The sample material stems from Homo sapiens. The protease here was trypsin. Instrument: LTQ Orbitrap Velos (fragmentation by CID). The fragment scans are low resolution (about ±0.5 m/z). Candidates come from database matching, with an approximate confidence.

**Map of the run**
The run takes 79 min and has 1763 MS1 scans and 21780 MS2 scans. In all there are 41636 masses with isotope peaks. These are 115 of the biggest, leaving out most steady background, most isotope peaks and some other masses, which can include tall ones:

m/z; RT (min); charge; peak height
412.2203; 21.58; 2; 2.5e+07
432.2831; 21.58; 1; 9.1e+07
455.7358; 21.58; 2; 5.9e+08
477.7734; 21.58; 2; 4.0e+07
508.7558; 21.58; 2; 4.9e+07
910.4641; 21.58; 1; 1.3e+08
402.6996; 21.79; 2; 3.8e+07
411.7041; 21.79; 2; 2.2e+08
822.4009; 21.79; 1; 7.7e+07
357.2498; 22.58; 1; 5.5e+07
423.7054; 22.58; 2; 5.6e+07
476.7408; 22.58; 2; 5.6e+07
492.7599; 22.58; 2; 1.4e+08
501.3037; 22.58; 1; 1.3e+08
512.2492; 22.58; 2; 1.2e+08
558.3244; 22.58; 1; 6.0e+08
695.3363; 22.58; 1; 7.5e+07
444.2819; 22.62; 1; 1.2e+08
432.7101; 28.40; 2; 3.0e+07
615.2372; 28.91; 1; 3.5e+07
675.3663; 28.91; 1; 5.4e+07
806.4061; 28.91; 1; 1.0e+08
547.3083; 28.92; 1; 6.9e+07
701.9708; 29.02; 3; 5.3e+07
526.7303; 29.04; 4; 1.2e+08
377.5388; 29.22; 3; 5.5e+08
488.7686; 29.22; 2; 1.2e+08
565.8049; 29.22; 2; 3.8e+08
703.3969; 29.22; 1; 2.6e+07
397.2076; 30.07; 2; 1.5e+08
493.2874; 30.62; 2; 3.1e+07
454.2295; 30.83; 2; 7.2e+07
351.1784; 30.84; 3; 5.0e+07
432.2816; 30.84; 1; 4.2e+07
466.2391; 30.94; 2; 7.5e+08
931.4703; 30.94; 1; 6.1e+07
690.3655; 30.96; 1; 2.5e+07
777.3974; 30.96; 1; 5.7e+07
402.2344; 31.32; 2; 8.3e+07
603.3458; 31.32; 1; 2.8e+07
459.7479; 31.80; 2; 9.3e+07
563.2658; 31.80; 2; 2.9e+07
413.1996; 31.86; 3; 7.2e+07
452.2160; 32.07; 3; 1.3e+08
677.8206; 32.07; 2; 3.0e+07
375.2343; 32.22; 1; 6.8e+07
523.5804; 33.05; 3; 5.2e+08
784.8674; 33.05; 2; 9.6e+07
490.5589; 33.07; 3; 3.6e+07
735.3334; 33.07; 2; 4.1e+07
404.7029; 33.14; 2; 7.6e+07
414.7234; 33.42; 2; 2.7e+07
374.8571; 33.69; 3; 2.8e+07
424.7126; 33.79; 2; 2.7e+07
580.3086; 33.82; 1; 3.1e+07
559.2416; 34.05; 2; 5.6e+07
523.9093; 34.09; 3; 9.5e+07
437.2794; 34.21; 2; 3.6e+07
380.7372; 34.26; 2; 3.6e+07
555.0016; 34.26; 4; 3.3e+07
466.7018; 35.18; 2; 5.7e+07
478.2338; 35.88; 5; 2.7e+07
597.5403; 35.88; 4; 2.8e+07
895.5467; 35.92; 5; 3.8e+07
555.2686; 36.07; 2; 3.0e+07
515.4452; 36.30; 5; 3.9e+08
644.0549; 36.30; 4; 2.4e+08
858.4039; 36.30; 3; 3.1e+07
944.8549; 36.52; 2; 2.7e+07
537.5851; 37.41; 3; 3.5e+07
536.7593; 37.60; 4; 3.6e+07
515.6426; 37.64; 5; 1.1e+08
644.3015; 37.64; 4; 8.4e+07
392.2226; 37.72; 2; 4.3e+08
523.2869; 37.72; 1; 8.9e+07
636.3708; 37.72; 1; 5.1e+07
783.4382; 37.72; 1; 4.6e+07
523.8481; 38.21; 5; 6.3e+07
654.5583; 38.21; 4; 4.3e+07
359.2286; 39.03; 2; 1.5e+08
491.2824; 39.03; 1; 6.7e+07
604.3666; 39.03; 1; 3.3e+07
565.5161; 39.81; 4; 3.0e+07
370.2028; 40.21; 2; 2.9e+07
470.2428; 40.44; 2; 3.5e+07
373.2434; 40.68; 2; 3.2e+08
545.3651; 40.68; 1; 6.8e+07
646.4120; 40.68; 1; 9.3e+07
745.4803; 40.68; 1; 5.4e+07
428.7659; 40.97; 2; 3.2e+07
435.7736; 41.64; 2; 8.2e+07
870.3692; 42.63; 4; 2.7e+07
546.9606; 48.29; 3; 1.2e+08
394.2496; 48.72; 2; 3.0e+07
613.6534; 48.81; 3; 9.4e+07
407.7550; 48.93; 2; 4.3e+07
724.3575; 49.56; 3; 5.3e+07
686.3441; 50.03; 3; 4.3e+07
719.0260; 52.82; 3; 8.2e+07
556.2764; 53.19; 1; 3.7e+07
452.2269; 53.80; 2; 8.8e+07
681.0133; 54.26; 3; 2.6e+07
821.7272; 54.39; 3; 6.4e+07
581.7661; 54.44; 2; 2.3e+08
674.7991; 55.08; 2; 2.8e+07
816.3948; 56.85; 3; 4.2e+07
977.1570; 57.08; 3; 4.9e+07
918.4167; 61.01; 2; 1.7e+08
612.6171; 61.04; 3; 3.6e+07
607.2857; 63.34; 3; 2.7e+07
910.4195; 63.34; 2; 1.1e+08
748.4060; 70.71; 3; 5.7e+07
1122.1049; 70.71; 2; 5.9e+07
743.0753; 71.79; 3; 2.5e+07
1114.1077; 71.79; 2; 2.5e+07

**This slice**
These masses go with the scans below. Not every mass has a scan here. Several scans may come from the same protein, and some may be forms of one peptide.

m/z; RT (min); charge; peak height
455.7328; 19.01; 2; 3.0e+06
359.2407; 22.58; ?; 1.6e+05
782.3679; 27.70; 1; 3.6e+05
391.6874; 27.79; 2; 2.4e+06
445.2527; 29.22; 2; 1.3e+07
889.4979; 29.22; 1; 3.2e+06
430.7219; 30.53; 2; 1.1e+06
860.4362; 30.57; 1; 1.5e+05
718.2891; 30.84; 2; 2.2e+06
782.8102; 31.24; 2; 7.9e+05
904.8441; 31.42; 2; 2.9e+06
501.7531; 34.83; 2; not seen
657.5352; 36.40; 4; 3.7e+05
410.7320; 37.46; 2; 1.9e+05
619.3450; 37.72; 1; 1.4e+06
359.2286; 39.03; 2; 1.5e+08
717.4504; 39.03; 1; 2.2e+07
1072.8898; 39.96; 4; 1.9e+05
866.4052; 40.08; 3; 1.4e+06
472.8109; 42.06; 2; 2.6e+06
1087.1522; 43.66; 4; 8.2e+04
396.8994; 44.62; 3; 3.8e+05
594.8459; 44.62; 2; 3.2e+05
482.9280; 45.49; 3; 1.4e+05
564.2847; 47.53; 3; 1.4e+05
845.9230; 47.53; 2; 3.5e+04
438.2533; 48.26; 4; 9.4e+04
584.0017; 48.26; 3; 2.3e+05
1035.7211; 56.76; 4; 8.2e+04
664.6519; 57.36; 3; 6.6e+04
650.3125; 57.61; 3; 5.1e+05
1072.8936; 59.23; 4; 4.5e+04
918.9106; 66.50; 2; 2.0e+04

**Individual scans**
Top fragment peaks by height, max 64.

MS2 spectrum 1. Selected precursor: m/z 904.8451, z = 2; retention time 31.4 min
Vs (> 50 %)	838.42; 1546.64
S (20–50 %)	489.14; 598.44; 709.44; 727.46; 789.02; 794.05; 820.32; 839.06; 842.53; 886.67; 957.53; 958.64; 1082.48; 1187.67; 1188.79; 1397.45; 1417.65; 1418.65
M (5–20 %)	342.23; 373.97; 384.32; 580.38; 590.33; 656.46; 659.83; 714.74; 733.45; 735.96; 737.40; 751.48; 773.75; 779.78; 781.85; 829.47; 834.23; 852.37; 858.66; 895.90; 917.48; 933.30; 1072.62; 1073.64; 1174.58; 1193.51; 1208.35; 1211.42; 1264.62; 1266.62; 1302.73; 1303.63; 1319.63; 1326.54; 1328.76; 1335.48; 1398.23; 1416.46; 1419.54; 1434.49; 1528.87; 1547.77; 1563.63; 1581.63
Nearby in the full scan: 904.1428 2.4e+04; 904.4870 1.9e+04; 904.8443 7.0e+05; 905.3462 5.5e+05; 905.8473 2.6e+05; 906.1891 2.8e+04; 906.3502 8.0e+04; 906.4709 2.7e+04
Peptide: VKLAADEDDDDDDEED
Reliability: near certain, 99%
Source protein: Nucleophosmin (NPM1, P06748)
Fragment ions:
  737.40 y6
  852.37 y7
  1082.48 y9
  1211.42 y10
  1326.54 y11
  1397.45 y12
  1581.63 y14
  598.44 b6
  727.46 b7
  842.53 b8
  957.53 b9
  1072.62 b10
  1187.67 b11
  1302.73 b12
  1417.65 b13
  1546.64 b14
  838.42 b15 2+
  1563.63 y14-H2O
  580.38 b6-H2O
  384.32 a4
  709.44 b7-H2O or b13 2+
  895.90 p-H2O 2+
  1188.79 b11 isotope
  1303.63 b12 isotope
  1418.65 b13 isotope
  1547.77 b14 isotope

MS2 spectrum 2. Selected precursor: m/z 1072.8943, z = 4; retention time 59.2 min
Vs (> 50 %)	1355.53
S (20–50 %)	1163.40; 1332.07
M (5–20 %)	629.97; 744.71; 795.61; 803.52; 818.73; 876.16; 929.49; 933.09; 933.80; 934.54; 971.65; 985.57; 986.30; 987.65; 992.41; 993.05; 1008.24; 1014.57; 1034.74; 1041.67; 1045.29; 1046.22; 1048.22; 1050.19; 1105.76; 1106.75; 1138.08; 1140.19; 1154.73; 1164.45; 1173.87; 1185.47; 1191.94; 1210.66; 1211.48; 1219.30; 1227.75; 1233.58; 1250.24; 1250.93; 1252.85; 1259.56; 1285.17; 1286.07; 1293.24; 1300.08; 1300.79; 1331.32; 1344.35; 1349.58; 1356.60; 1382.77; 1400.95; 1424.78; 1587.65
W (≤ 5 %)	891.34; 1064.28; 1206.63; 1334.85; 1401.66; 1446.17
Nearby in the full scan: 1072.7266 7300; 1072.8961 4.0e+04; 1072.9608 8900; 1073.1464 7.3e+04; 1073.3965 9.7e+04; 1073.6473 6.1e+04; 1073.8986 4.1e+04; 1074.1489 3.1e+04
Peptide: [+42.0106]-LAADEDDDDDDEEDDDEDDDDDDFDDEEAEEKAPVKK
Reliability: long shot, 25%
Source protein: Nucleophosmin (NPM1, P06748), if the peptide is right
Fragment ions:
  744.71 y13 2+
  933.09 y16 2+
  1048.22 y18 2+
  1105.76 y19 2+
  1163.40 y20 2+
  1227.75 y21 2+
  1285.17 y22 2+
  933.80 y24 3+
  1331.32 y34 3+
  1401.66 b24 2+
  1587.65 b14-H2O

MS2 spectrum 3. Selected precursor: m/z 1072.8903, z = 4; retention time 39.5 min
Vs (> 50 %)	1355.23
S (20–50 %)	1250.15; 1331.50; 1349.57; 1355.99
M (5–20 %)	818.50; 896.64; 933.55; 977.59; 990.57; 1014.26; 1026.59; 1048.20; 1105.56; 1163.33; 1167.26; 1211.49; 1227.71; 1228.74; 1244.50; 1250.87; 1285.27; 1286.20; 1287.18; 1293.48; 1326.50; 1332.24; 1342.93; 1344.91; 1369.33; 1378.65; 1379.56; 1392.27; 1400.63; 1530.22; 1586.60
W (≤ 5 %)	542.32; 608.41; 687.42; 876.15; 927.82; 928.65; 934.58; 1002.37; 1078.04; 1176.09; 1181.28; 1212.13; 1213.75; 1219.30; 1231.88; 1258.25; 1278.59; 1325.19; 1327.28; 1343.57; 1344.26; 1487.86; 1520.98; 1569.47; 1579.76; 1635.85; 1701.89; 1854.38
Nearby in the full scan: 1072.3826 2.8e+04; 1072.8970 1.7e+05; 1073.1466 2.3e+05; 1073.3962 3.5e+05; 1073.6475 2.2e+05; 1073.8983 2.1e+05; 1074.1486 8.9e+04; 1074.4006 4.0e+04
Peptide: [+42.0106]-LAADEDDDDDDEEDDDEDDDDDDFDDEEAEEKAPVKK
Reliability: likely, 75%
Source protein: Nucleophosmin (NPM1, P06748), if the peptide is right
Fragment ions:
  1487.86 y13
  990.57 y17 2+
  1048.20 y18 2+
  1105.56 y19 2+
  1163.33 y20 2+
  1227.71 y21 2+
  1285.27 y22 2+
  1342.93 y23 2+
  1586.60 y27 2+
  1701.89 y29 2+
  1250.15 y32 3+
  1331.50 y34 3+
  1355.23 y35 3+
  1378.65 y36 3+
  1002.37 b9
  1343.57 b12-H2O
  1287.18 y33-H2O 3+ or y33-NH3 3+

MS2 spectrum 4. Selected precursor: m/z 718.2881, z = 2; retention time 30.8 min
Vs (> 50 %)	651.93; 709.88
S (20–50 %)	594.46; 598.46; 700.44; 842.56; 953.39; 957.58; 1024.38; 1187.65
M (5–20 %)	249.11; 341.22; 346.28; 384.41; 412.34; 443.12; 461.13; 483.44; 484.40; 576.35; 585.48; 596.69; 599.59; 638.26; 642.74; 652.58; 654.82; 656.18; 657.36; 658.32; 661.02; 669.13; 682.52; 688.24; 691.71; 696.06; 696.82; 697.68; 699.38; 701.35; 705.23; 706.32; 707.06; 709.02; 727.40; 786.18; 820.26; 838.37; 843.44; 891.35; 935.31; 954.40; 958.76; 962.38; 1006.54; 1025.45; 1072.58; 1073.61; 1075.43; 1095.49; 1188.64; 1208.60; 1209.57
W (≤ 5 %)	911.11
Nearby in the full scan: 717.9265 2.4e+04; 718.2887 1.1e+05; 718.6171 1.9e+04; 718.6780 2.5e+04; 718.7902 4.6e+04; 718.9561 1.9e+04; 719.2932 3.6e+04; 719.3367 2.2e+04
Against scan 1, this peptide measures about 373.11 Da lighter. The peaks in common include that scan's b6, b7, b8, b9, b10 and b11. Shifted by that mass, divided by the ion's charge: that scan's b15 2+ to 651.93 (b12 2+ here), y10 to 838.37 (y7 here), y11 to 953.39 (y8 here), y12 to 1024.38 (y9 here), y14 to 1208.60 (y11 here).
Peptide: VKLAADEDDDDDD
Reliability: near certain, 99%
Source protein: Nucleophosmin (NPM1, P06748)
Fragment ions:
  249.11 y2
  838.37 y7
  953.39 y8
  1024.38 y9
  1095.49 y10
  1208.60 y11
  669.13 y12 2+
  341.22 b3
  412.34 b4
  483.44 b5
  598.46 b6
  727.40 b7
  842.56 b8
  957.58 b9
  1072.58 b10
  1187.65 b11
  651.93 b12 2+
  461.13 y4-H2O
  820.26 y7-H2O
  935.31 y8-H2O
  384.41 a4
  484.40 b5 isotope
  599.59 b6 isotope
  843.44 b8 isotope
  954.40 y8 isotope
  958.76 b9 isotope
  1025.45 y9 isotope
  1073.61 b10 isotope
  1188.64 b11 isotope
  1209.57 y11 isotope

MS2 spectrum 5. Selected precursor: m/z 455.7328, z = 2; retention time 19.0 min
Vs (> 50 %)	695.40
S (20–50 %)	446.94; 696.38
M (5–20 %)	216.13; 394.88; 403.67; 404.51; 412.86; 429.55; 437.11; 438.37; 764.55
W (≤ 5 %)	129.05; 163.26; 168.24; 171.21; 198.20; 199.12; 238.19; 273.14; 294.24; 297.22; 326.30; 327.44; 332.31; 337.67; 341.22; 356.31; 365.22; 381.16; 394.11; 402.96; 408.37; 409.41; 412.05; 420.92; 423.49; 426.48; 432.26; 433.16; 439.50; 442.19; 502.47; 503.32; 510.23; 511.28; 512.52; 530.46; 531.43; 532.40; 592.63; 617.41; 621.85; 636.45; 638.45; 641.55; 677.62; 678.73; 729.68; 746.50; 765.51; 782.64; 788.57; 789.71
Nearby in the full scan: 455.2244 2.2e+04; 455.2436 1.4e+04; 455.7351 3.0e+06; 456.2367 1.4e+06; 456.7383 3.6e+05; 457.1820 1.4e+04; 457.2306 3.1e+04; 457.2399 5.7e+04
Peptide: SKGQESFK
Reliability: near certain, 99%
Source protein: Nucleophosmin (NPM1, P06748)
Fragment ions:
  294.24 y2
  381.16 y3
  510.23 y4
  638.45 y5
  695.40 y6
  216.13 b2
  530.46 b5
  617.41 b6
  764.55 b7
  198.20 b2-H2O
  403.67 y7-H2O 2+ or y7-NH3 2+
  446.94 p-H2O 2+
  696.38 y6 isotope
  765.51 b7 isotope

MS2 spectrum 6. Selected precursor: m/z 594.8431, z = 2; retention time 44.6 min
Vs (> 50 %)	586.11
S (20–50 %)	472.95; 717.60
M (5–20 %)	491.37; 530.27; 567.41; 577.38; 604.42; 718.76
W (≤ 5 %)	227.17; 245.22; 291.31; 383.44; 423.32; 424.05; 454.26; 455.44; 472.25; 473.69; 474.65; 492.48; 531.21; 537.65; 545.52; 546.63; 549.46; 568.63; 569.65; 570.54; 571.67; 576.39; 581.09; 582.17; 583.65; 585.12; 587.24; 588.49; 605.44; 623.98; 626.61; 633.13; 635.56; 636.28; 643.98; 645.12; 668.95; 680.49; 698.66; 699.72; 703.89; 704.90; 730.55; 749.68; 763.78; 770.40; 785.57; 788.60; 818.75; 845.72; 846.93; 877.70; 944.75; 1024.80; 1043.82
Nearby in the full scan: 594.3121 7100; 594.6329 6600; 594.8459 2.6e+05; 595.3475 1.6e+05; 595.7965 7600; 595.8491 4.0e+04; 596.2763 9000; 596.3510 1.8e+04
Peptide: EDVKLLSISGK
Reliability: near certain, 99%
Source protein: Nucleophosmin (NPM1, P06748)
Fragment ions:
  291.31 y3
  491.37 y5
  604.42 y6
  717.60 y7
  845.72 y8
  423.32 y8 2+
  472.95 y9 2+
  227.17 b2-H2O
  567.41 b5-H2O
  680.49 b6-H2O
  586.11 p-H2O 2+
  492.48 y5 isotope
  605.44 y6 isotope
  718.76 y7 isotope

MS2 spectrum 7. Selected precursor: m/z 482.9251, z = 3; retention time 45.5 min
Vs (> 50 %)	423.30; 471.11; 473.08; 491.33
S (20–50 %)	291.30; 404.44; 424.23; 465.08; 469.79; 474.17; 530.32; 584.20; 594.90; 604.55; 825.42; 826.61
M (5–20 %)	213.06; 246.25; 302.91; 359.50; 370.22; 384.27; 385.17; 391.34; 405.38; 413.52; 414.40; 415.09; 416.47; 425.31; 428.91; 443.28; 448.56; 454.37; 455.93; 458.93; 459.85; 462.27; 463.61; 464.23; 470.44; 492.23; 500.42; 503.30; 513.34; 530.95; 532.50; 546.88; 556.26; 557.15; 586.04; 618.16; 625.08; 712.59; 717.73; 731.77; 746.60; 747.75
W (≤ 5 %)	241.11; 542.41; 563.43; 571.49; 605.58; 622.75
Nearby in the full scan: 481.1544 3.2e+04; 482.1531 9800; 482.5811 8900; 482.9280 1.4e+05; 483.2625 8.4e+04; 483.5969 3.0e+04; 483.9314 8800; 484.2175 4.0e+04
Compared with scan 6, this peptide measures about 258.08 Da heavier. The peaks in common include that scan's y3, y5, y6, y8 2+ and y9 2+.
Peptide: EEEDVKLLSISGK
Reliability: near certain, 99%
Source protein: Nucleophosmin (NPM1, P06748)
Fragment ions:
  291.30 y3
  404.44 y4
  491.33 y5
  604.55 y6
  302.91 y6 2+
  359.50 y7 2+
  423.30 y8 2+
  473.08 y9 2+
  530.32 y10 2+
  594.90 y11 2+
  503.30 b4
  586.04 y11-H2O 2+
  370.22 b3-H2O
  413.52 b7-H2O 2+
  492.23 y5 isotope
  605.58 y6 isotope

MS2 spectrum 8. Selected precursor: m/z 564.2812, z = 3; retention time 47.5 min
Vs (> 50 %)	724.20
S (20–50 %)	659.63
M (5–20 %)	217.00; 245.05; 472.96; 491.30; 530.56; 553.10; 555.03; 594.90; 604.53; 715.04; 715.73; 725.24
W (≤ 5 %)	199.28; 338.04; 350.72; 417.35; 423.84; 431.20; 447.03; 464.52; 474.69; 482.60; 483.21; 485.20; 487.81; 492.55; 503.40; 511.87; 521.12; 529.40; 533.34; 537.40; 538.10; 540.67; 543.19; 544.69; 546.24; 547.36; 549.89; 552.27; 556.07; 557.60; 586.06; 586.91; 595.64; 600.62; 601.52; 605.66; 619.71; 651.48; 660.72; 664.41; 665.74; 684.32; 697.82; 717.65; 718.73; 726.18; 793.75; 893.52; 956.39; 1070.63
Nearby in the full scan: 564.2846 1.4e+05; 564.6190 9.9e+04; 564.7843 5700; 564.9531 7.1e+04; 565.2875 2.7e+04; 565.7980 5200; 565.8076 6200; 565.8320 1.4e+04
Against scan 7, this peptide measures about 244.07 Da heavier. The peaks in common include that scan's y5, y6, y9 2+, y10 2+ and y11 2+.
Peptide: DEEEEDVKLLSISGK
Reliability: near certain, 99%
Source protein: Nucleophosmin (NPM1, P06748)
Fragment ions:
  491.30 y5
  604.53 y6
  717.65 y7
  472.96 y9 2+
  530.56 y10 2+
  594.90 y11 2+
  659.63 y12 2+
  724.20 y13 2+
  245.05 b2
  715.04 y13-H2O 2+
  217.00 a2
  605.66 y6 isotope

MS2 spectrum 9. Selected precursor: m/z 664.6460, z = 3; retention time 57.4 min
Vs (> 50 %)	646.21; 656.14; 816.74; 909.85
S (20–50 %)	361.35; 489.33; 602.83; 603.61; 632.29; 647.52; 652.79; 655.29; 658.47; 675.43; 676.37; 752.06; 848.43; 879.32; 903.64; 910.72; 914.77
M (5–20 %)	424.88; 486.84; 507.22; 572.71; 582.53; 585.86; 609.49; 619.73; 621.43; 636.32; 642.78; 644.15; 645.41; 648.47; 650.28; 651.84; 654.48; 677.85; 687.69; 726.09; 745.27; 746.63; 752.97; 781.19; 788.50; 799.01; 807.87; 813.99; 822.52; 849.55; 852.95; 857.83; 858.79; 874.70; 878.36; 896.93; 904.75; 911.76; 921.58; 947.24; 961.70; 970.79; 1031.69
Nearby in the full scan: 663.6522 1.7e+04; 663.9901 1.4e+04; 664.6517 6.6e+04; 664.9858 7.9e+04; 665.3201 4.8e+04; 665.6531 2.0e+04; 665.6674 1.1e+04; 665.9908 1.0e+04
Peptide: RM[+15.9949]TDQEAIQDLWQWR
Reliability: near certain, 99%
Source protein: Nucleophosmin (NPM1, P06748)
Fragment ions:
  361.35 y2
  489.33 y3
  675.43 y4
  788.50 y5
  903.64 y6
  1031.69 y7
  848.43 b7
  424.88 b7 2+
  602.83 b10 2+
  816.74 b13 2+
  909.85 b14 2+
  676.37 y4 isotope
  849.55 b7 isotope
  904.75 y6 isotope

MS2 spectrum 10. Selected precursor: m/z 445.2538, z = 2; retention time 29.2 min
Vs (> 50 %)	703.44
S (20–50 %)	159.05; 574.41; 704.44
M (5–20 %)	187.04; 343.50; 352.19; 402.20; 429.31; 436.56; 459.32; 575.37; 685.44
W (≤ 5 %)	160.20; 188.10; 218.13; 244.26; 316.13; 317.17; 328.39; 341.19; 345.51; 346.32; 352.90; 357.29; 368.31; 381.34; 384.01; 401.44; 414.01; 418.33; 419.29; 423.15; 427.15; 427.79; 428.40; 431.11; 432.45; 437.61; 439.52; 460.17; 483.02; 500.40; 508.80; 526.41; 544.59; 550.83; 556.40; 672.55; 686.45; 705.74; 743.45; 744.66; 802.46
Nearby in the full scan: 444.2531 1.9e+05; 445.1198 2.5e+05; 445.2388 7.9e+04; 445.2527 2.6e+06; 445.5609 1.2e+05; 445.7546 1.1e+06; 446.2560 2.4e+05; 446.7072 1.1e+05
Peptide: SVEDIKAK
Reliability: very likely, 95%
Source protein: Nucleophosmin (NPM1, P06748) (or a close relative)
Fragment ions:
  346.32 y3
  459.32 y4
  574.41 y5
  703.44 y6
  352.19 y6 2+
  187.04 b2
  316.13 b3
  431.11 b4
  743.45 b7
  556.40 y5-H2O
  685.44 y6-H2O
  343.50 y6-H2O 2+
  159.05 a2
  436.56 p-H2O 2+
  460.17 y4 isotope
  575.37 y5 isotope
  704.44 y6 isotope

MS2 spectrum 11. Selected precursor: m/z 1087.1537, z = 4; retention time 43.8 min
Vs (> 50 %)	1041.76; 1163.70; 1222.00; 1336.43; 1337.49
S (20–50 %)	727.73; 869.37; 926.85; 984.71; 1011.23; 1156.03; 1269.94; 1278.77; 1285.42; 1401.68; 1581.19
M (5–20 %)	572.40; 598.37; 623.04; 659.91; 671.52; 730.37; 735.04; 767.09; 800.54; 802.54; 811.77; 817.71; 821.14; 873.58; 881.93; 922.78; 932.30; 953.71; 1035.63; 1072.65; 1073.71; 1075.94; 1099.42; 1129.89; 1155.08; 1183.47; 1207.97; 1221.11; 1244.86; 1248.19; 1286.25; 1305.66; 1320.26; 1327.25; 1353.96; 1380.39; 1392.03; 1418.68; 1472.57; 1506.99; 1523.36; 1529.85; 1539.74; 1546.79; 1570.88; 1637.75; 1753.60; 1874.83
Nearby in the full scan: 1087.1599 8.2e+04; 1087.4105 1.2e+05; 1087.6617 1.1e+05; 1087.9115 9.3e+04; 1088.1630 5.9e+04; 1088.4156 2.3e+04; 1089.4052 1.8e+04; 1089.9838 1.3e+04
Against scan 1, the neutral mass is about 2536.91 Da heavier. Shared peaks include that scan's b6, b10 and b14.
Peptide: VKLAADEDDDDDDEEDDDEDDDDDDFDDEEAEEKAPVK
Reliability: very likely, 90%
Source protein: Nucleophosmin (NPM1, P06748)
Fragment ions:
  671.52 y6
  800.54 y7
  623.04 y11 2+
  926.85 y16 2+
  1041.76 y18 2+
  1099.42 y19 2+
  1163.70 y20 2+
  1221.11 y21 2+
  1278.77 y22 2+
  1336.43 y23 2+
  1637.75 y28 2+
  1874.83 y32 2+
  598.37 b6
  1072.65 b10
  1546.79 b14
  1248.19 b22 2+
  1305.66 b23 2+
  1285.42 b12-NH3
  1353.96 b24-H2O 2+
  1286.25 b12-NH3 isotope

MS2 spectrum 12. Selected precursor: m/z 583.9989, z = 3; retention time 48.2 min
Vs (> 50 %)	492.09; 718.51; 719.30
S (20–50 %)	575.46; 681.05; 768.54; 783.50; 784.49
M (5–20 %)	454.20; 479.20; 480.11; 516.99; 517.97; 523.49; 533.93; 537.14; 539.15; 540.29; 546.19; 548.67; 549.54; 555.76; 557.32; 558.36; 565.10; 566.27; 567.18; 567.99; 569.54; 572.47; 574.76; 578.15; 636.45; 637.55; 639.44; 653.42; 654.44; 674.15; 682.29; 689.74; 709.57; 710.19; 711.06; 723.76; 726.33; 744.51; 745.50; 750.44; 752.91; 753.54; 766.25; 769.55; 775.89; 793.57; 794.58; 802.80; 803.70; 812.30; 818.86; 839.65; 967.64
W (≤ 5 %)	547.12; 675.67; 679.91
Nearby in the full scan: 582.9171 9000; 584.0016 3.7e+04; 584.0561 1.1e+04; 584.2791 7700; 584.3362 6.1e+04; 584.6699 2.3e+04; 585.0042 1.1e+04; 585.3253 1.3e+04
Peptide: GGSLPKVEAKFINYVK
Reliability: near certain, 99%
Source protein: Nucleophosmin (NPM1, P06748)
Fragment ions:
  523.49 y4
  636.45 y5
  783.50 y6
  492.09 y8 2+
  718.51 y12 2+
  818.86 y14 2+
  639.44 b7
  768.54 b8
  839.65 b9
  967.64 b10
  802.80 b15 2+
  793.57 b15-H2O 2+
  578.15 p-H2O 3+
  637.55 y5 isotope
  769.55 b8 isotope

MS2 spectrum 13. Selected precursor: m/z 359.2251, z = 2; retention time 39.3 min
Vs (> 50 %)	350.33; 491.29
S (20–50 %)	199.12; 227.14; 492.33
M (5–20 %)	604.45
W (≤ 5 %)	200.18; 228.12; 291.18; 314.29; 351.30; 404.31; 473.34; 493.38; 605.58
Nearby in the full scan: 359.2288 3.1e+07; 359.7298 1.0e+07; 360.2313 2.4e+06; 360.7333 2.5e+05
Against scan 6, the neutral mass is about 471.24 Da lighter. Shared peaks include scan 6's y3, y5 and y6.
Peptide: LLSISGK
Reliability: near certain, 99%
Source protein: Nucleophosmin (NPM1, P06748) (or a close relative)
Fragment ions:
  291.18 y3
  404.31 y4
  491.29 y5
  604.45 y6
  227.14 b2
  314.29 b3
  473.34 y5-H2O
  199.12 a2
  350.33 p-H2O 2+
  492.33 y5 isotope
  605.58 y6 isotope

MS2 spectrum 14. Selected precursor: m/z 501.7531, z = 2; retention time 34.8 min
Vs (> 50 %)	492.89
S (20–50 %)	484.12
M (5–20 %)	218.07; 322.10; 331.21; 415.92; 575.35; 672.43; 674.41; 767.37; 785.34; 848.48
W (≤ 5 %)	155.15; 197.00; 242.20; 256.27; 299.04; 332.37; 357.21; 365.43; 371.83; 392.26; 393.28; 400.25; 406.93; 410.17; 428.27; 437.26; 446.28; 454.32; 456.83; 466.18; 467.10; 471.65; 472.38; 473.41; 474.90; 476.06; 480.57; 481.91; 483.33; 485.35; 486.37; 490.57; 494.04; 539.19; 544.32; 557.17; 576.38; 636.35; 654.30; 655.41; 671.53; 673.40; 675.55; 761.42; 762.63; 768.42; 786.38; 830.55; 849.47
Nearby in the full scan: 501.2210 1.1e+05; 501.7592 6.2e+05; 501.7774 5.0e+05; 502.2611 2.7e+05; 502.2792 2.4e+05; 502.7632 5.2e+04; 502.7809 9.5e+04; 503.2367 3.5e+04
Peptide: GPSSVEDIKA
Reliability: near certain, 99%
Source protein: Nucleophosmin (NPM1, P06748)
Fragment ions:
  218.07 y2
  331.21 y3
  446.28 y4
  575.35 y5
  674.41 y6
  761.42 y7
  848.48 y8
  473.41 y9 2+
  155.15 b2
  242.20 b3
  672.43 b7
  785.34 b8
  415.92 y8-H2O 2+
  410.17 b5-H2O
  539.19 b6-H2O
  654.30 b7-H2O
  767.37 b8-H2O
  492.89 p-H2O 2+
  576.38 y5 isotope
  655.41 b7-H2O isotope
  673.40 b7 isotope
  675.55 y6 isotope
  768.42 b8-H2O isotope
  786.38 b8 isotope
  849.47 y8 isotope

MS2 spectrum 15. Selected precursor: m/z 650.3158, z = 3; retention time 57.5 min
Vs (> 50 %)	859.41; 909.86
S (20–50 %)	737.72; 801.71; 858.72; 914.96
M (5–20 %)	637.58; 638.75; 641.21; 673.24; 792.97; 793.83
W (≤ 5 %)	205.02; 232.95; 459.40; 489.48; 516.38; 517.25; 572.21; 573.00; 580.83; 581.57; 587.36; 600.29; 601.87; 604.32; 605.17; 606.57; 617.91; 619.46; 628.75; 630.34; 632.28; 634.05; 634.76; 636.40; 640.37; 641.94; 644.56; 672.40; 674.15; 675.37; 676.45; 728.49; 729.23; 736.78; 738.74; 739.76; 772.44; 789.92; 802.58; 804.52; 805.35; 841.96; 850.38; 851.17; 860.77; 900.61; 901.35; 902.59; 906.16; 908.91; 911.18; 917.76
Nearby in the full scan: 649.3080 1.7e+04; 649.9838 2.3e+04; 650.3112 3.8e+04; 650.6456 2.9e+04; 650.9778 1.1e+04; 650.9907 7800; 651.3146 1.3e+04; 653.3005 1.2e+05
Peptide: MTDQEAIQDLWQ[+0.9840]WRK
Reliability: likely, 70%
Also possible: MTDQEAIQDLWQWRK via the M+1 peak (long shot, 20%); MTDQEAIQ[+0.9840]DLWQWRK (long shot, 5%)
Source protein: Nucleophosmin (NPM1, P06748)
Fragment ions for the leading candidate:
  489.48 y3
  804.52 y5
  580.83 y8 2+
  637.58 y9 2+
  673.24 y10 2+
  737.72 y11 2+
  801.71 y12 2+
  859.41 y13 2+
  909.86 y14 2+
  232.95 b2
  205.02 a2
  805.35 y5 isotope

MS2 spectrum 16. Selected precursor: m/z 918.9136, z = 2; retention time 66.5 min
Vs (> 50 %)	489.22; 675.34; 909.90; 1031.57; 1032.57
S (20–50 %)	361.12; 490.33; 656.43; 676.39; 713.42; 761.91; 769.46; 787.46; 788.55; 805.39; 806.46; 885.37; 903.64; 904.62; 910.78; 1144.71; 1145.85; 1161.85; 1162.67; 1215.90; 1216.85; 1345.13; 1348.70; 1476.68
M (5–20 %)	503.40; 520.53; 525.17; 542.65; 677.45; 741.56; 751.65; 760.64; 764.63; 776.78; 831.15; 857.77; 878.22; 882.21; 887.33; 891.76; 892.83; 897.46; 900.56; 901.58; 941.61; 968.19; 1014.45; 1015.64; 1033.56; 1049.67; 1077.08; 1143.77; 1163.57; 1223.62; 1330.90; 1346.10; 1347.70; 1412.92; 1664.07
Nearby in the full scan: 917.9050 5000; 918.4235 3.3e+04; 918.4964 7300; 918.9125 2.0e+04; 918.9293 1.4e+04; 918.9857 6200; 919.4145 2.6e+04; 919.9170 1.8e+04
Compared with scan 9, the neutral mass is about 155.10 Da lighter. Recurring here: scan 9's y2, y3, y4, y5 and y6.
Peptide: M[+15.9949]TDQEAIQ[+0.9840]DLWQWR
Reliability: toss-up, 60%
Also possible: M[+15.9949]TDQ[+0.9840]EAIQDLWQWR (long shot, 30%); M[+15.9949]TDQEAIQDLWQWR via the M+1 peak (long shot, 5%)
Source protein: Nucleophosmin (NPM1, P06748)
Fragment ions for the leading candidate:
  361.12 y2
  489.22 y3
  675.34 y4
  788.55 y5
  903.64 y6
  1032.57 y7
  1216.85 y9
  805.39 b7
  1049.67 b9
  1348.70 b11
  1476.68 b12
  787.46 b7-H2O
  1031.57 b9-H2O
  909.90 p-H2O 2+
  676.39 y4 isotope
  904.62 y6 isotope
  1033.56 y7 isotope

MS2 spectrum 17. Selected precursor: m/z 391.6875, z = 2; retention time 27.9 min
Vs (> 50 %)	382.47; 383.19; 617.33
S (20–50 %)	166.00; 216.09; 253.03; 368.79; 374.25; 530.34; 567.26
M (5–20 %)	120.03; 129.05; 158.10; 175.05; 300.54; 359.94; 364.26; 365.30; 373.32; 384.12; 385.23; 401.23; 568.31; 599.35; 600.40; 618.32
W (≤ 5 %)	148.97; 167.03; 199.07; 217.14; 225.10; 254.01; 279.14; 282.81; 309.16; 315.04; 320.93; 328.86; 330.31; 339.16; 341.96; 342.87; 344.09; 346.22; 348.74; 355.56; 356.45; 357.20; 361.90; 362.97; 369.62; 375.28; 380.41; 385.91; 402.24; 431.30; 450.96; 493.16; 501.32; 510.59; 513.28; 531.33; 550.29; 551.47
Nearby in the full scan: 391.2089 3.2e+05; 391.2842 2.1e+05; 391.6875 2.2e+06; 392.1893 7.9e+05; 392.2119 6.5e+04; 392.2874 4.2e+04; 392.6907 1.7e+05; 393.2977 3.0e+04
Relative to scan 5, the neutral mass is about 128.09 Da lighter. Recurring here: scan 5's b2, b5 and b6. Shifted by that mass: that scan's y2 to 166.00 (y1 here), y3 to 253.03 (y2 here), y6 to 567.26 (y5 here).
Peptide: SKGQESF
Reliability: near certain, 99%
Source protein: Nucleophosmin (NPM1, P06748)
Fragment ions:
  166.00 y1
  253.03 y2
  567.26 y5
  216.09 b2
  401.23 b4
  530.34 b5
  617.33 b6
  493.16 y4-NH3
  550.29 y5-NH3
  513.28 b5-NH3
  599.35 b6-H2O
  600.40 b6-NH3
  120.03 imm F
  402.24 b4 isotope
  531.33 b5 isotope
  568.31 y5 isotope
  618.32 b6 isotope

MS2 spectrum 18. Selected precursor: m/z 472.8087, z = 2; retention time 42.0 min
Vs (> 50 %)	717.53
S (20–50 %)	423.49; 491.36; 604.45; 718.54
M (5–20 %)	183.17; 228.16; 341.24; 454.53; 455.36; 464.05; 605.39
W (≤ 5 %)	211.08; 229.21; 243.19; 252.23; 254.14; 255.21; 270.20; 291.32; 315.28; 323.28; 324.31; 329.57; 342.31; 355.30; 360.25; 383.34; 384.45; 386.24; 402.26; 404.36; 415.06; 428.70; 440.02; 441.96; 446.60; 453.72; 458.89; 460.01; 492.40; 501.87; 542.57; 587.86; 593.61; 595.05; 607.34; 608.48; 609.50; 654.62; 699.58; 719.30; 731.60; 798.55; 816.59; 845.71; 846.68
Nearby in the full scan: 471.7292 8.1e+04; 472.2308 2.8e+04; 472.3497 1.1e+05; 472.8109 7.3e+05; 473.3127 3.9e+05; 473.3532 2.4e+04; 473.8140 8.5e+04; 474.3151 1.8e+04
Against scan 13, this peptide measures about 227.17 Da heavier. The peaks in common include scan 13's y3, y4, y5 and y6. Moved by the same mass: scan 13's b2 to 454.53 (b4 here).
Peptide: VKLLSISGK
Reliability: near certain, 99%
Source protein: Nucleophosmin (NPM1, P06748)
Fragment ions:
  291.32 y3
  404.36 y4
  491.36 y5
  604.45 y6
  717.53 y7
  423.49 y8 2+
  228.16 b2
  341.24 b3
  454.53 b4
  654.62 b6
  211.08 b2-NH3
  323.28 b3-H2O
  464.05 p-H2O 2+
  492.40 y5 isotope
  605.39 y6 isotope
  718.54 y7 isotope

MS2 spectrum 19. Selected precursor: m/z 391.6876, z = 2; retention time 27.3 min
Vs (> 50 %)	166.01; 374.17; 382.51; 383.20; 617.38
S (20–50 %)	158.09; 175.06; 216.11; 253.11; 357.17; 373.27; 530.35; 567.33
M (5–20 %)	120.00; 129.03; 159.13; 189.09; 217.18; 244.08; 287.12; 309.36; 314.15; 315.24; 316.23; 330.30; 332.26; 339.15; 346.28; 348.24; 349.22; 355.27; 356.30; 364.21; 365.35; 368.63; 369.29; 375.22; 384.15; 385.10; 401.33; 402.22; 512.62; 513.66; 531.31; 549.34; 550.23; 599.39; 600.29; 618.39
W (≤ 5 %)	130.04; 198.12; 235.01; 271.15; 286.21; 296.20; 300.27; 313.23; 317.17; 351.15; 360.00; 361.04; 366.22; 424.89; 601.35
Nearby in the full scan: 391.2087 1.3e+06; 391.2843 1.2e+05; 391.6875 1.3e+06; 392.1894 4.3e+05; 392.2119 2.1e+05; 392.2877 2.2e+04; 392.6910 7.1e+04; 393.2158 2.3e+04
The same precursor as scan 17. The peaks in common include that scan's b2, b4, b5, b6, y1, y2 and y5.
Peptide: SKGQESF
Reliability: near certain, 98%
Source protein: Nucleophosmin (NPM1, P06748)
Fragment ions:
  166.01 y1
  253.11 y2
  567.33 y5
  348.24 y6 2+
  216.11 b2
  401.33 b4
  530.35 b5
  617.38 b6
  309.36 b6 2+
  364.21 y3-H2O
  549.34 y5-H2O
  550.23 y5-NH3
  198.12 b2-H2O
  599.39 b6-H2O
  120.00 imm F
  531.31 b5 isotope
  618.39 b6 isotope

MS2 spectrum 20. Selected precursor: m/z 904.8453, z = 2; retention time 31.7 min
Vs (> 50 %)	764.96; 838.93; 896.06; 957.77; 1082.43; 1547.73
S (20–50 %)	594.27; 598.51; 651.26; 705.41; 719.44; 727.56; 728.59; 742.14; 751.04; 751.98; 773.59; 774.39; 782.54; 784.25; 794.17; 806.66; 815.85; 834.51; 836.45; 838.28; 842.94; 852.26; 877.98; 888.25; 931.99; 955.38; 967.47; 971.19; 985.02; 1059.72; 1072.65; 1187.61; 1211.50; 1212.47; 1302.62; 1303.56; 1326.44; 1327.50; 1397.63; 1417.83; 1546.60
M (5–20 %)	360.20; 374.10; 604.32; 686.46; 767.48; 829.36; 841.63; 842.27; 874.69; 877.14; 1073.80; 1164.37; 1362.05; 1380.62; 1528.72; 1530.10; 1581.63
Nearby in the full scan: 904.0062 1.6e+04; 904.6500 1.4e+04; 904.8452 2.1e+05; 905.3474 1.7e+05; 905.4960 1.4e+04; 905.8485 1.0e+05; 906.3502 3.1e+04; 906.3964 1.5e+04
The same precursor as scan 1 and at about the same time. The peaks in common include that scan's b13, b14, y7, y9, y10, y11, y12 and y14.
Peptide: VKLAADEDDDDDDEED
Reliability: near certain, 99%
Source protein: Nucleophosmin (NPM1, P06748)
Fragment ions:
  852.26 y7
  967.47 y8
  1082.43 y9
  1211.50 y10
  1326.44 y11
  1397.63 y12
  1581.63 y14
  598.51 b6
  727.56 b7
  957.77 b9
  1072.65 b10
  1187.61 b11
  1302.62 b12
  1417.83 b13
  1546.60 b14
  604.32 y5-H2O
  1528.72 b14-H2O
  896.06 p-H2O 2+
  1073.80 b10 isotope
  1212.47 y10 isotope
  1303.56 b12 isotope
  1327.50 y11 isotope

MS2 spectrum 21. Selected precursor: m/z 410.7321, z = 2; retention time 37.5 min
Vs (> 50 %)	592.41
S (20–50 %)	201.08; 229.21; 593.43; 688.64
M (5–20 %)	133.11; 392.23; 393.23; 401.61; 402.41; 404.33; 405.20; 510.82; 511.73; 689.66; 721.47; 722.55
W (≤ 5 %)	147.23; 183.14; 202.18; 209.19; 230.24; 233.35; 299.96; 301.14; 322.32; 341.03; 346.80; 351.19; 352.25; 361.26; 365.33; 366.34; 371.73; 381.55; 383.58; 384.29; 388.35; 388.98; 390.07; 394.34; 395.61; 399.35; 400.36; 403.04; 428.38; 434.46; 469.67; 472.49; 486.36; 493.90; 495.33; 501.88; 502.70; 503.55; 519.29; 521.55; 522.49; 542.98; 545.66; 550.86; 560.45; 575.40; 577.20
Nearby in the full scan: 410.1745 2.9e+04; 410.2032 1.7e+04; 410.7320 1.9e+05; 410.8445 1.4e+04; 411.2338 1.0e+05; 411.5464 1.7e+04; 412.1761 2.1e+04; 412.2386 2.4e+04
Peptide: VEAKFIN
Reliability: near certain, 98%
Source protein: Nucleophosmin (NPM1, P06748)
Fragment ions:
  133.11 y1
  592.41 y5
  721.47 y6
  361.26 y6 2+
  229.21 b2
  428.38 b4
  688.64 b6
  201.08 a2
  401.61 p-H2O 2+
  593.43 y5 isotope
  689.66 b6 isotope

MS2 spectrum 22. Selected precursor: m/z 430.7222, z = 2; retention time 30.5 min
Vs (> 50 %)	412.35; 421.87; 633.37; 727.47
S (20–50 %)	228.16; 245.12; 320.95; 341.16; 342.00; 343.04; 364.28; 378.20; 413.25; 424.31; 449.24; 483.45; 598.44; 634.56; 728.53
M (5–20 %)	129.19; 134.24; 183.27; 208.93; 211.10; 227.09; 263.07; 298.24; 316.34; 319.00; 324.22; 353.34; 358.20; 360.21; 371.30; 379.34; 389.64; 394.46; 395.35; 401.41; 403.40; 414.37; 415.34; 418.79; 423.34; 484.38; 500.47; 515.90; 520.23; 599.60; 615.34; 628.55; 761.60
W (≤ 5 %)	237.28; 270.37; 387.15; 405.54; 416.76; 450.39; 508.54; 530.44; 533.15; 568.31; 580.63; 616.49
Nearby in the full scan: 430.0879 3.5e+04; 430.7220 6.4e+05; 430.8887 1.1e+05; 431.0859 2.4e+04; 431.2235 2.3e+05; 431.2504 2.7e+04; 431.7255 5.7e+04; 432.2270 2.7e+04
Compared with scan 4, the neutral mass is about 575.13 Da lighter. The peaks in common include that scan's b4, b5, b6 and b7. Moved by the same mass, divided by the ion's charge: scan 4's b12 2+ to 364.28 (b7 2+ here), y7 to 263.07 (y2 here), y8 to 378.20 (y3 here), y9 to 449.24 (y4 here), y10 to 520.23 (y5 here).
Peptide: VKLAADED
Reliability: near certain, 99%
Source protein: Nucleophosmin (NPM1, P06748)
Fragment ions:
  134.24 y1
  263.07 y2
  378.20 y3
  449.24 y4
  520.23 y5
  633.37 y6
  228.16 b2
  412.35 b4
  483.45 b5
  598.44 b6
  727.47 b7
  364.28 b7 2+
  360.21 y3-H2O
  615.34 y6-H2O
  324.22 b3-NH3
  394.46 b4-H2O
  395.35 b4-NH3
  421.87 p-H2O 2+
  379.34 y3 isotope
  413.25 b4 isotope
  450.39 y4 isotope
  484.38 b5 isotope
  599.60 b6 isotope
  634.56 y6 isotope
  728.53 b7 isotope

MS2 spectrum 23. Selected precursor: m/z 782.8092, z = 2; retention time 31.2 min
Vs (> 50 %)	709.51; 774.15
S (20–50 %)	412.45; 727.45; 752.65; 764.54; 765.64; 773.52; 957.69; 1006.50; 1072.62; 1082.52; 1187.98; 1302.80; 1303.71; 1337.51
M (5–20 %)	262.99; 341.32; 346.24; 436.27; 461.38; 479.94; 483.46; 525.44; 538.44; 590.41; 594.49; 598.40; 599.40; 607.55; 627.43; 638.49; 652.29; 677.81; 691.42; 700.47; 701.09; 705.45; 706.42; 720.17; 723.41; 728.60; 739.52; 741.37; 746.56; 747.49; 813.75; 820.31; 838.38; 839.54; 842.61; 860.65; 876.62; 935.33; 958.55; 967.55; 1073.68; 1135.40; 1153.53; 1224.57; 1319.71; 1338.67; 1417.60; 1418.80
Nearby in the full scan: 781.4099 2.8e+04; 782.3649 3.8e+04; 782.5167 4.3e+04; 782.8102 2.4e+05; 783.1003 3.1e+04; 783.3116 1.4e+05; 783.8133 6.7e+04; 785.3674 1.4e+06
Against scan 4, the neutral mass is about 129.04 Da heavier. Shared peaks include scan 4's b3, b4, b5, b6, b7, b8, b9 and b10. Shifted by that mass: scan 4's y7 to 967.55 (y8 here), y8 to 1082.52 (y9 here), y9 to 1153.53 (y10 here), y10 to 1224.57 (y11 here), y11 to 1337.51 (y12 here).
Peptide: VKLAADEDDDDDDE
Reliability: near certain, 99%
Source protein: Nucleophosmin (NPM1, P06748)
Fragment ions:
  262.99 y2
  723.41 y6
  838.38 y7
  967.55 y8
  1082.52 y9
  1153.53 y10
  1224.57 y11
  1337.51 y12
  341.32 b3
  412.45 b4
  483.46 b5
  598.40 b6
  727.45 b7
  842.61 b8
  957.69 b9
  1072.62 b10
  1302.80 b12
  1417.60 b13
  590.41 y5-H2O
  820.31 y7-H2O
  1135.40 y10-H2O
  709.51 b7-H2O or b13 2+
  774.15 p-H2O 2+
  728.60 b7 isotope
  839.54 y7 isotope
  958.55 b9 isotope
  1073.68 b10 isotope
  1303.71 b12 isotope
  1338.67 y12 isotope
  1418.80 b13 isotope

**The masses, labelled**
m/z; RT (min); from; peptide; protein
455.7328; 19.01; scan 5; SKGQESFK; NPM1
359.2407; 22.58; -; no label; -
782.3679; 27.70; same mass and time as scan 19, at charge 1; SKGQESF; NPM1
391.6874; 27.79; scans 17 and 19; SKGQESF; NPM1
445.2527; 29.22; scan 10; SVEDIKAK; NPM1 (or a close relative)
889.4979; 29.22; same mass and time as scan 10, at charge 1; SVEDIKAK; NPM1 (or a close relative)
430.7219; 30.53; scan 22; VKLAADED; NPM1
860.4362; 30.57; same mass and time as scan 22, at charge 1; VKLAADED; NPM1
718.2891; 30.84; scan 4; VKLAADEDDDDDD; NPM1
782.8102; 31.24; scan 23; VKLAADEDDDDDDE; NPM1
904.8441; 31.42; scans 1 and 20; VKLAADEDDDDDDEED; NPM1
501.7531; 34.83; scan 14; GPSSVEDIKA; NPM1
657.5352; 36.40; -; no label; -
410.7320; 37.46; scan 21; VEAKFIN; NPM1
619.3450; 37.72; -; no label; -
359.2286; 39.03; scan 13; LLSISGK; NPM1 (or a close relative)
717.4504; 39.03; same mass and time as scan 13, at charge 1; LLSISGK; NPM1 (or a close relative)
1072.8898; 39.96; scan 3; [+42.0106]-LAADEDDDDDDEEDDDEDDDDDDFDDEEAEEKAPVKK (uncertain); NPM1, if the peptide is right
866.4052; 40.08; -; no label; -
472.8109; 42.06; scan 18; VKLLSISGK; NPM1
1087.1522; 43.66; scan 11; VKLAADEDDDDDDEEDDDEDDDDDDFDDEEAEEKAPVK; NPM1
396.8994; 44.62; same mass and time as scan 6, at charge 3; EDVKLLSISGK; NPM1
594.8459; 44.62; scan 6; EDVKLLSISGK; NPM1
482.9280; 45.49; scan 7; EEEDVKLLSISGK; NPM1
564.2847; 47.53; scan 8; DEEEEDVKLLSISGK; NPM1
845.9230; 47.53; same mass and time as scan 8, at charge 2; DEEEEDVKLLSISGK; NPM1
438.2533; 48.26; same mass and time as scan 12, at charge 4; GGSLPKVEAKFINYVK; NPM1
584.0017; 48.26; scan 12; GGSLPKVEAKFINYVK; NPM1
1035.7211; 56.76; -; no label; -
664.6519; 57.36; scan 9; RM[+15.9949]TDQEAIQDLWQWR; NPM1
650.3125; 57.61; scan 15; MTDQEAIQDLWQ[+0.9840]WRK (modification uncertain); NPM1
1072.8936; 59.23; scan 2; [+42.0106]-LAADEDDDDDDEEDDDEDDDDDDFDDEEAEEKAPVKK (only a guess); NPM1, if the peptide is right
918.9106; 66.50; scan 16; M[+15.9949]TDQEAIQ[+0.9840]DLWQWR (modification uncertain); NPM1

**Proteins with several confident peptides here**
- Scans 1, 4, 5, 6, 7, 8, 9, 10, 11, 12, 13, 14, 15, 16, 17, 18, 19, 20, 21, 22 and 23: 19 peptides of Nucleophosmin (NPM1, P06748). These scans cover residues 127-141, 156-193, 222-229, 240-250, 258-273 and 277-292 of its 294 residues. 2 of the peptides could also come from a close relative. Scans 2 and 3 may belong here too.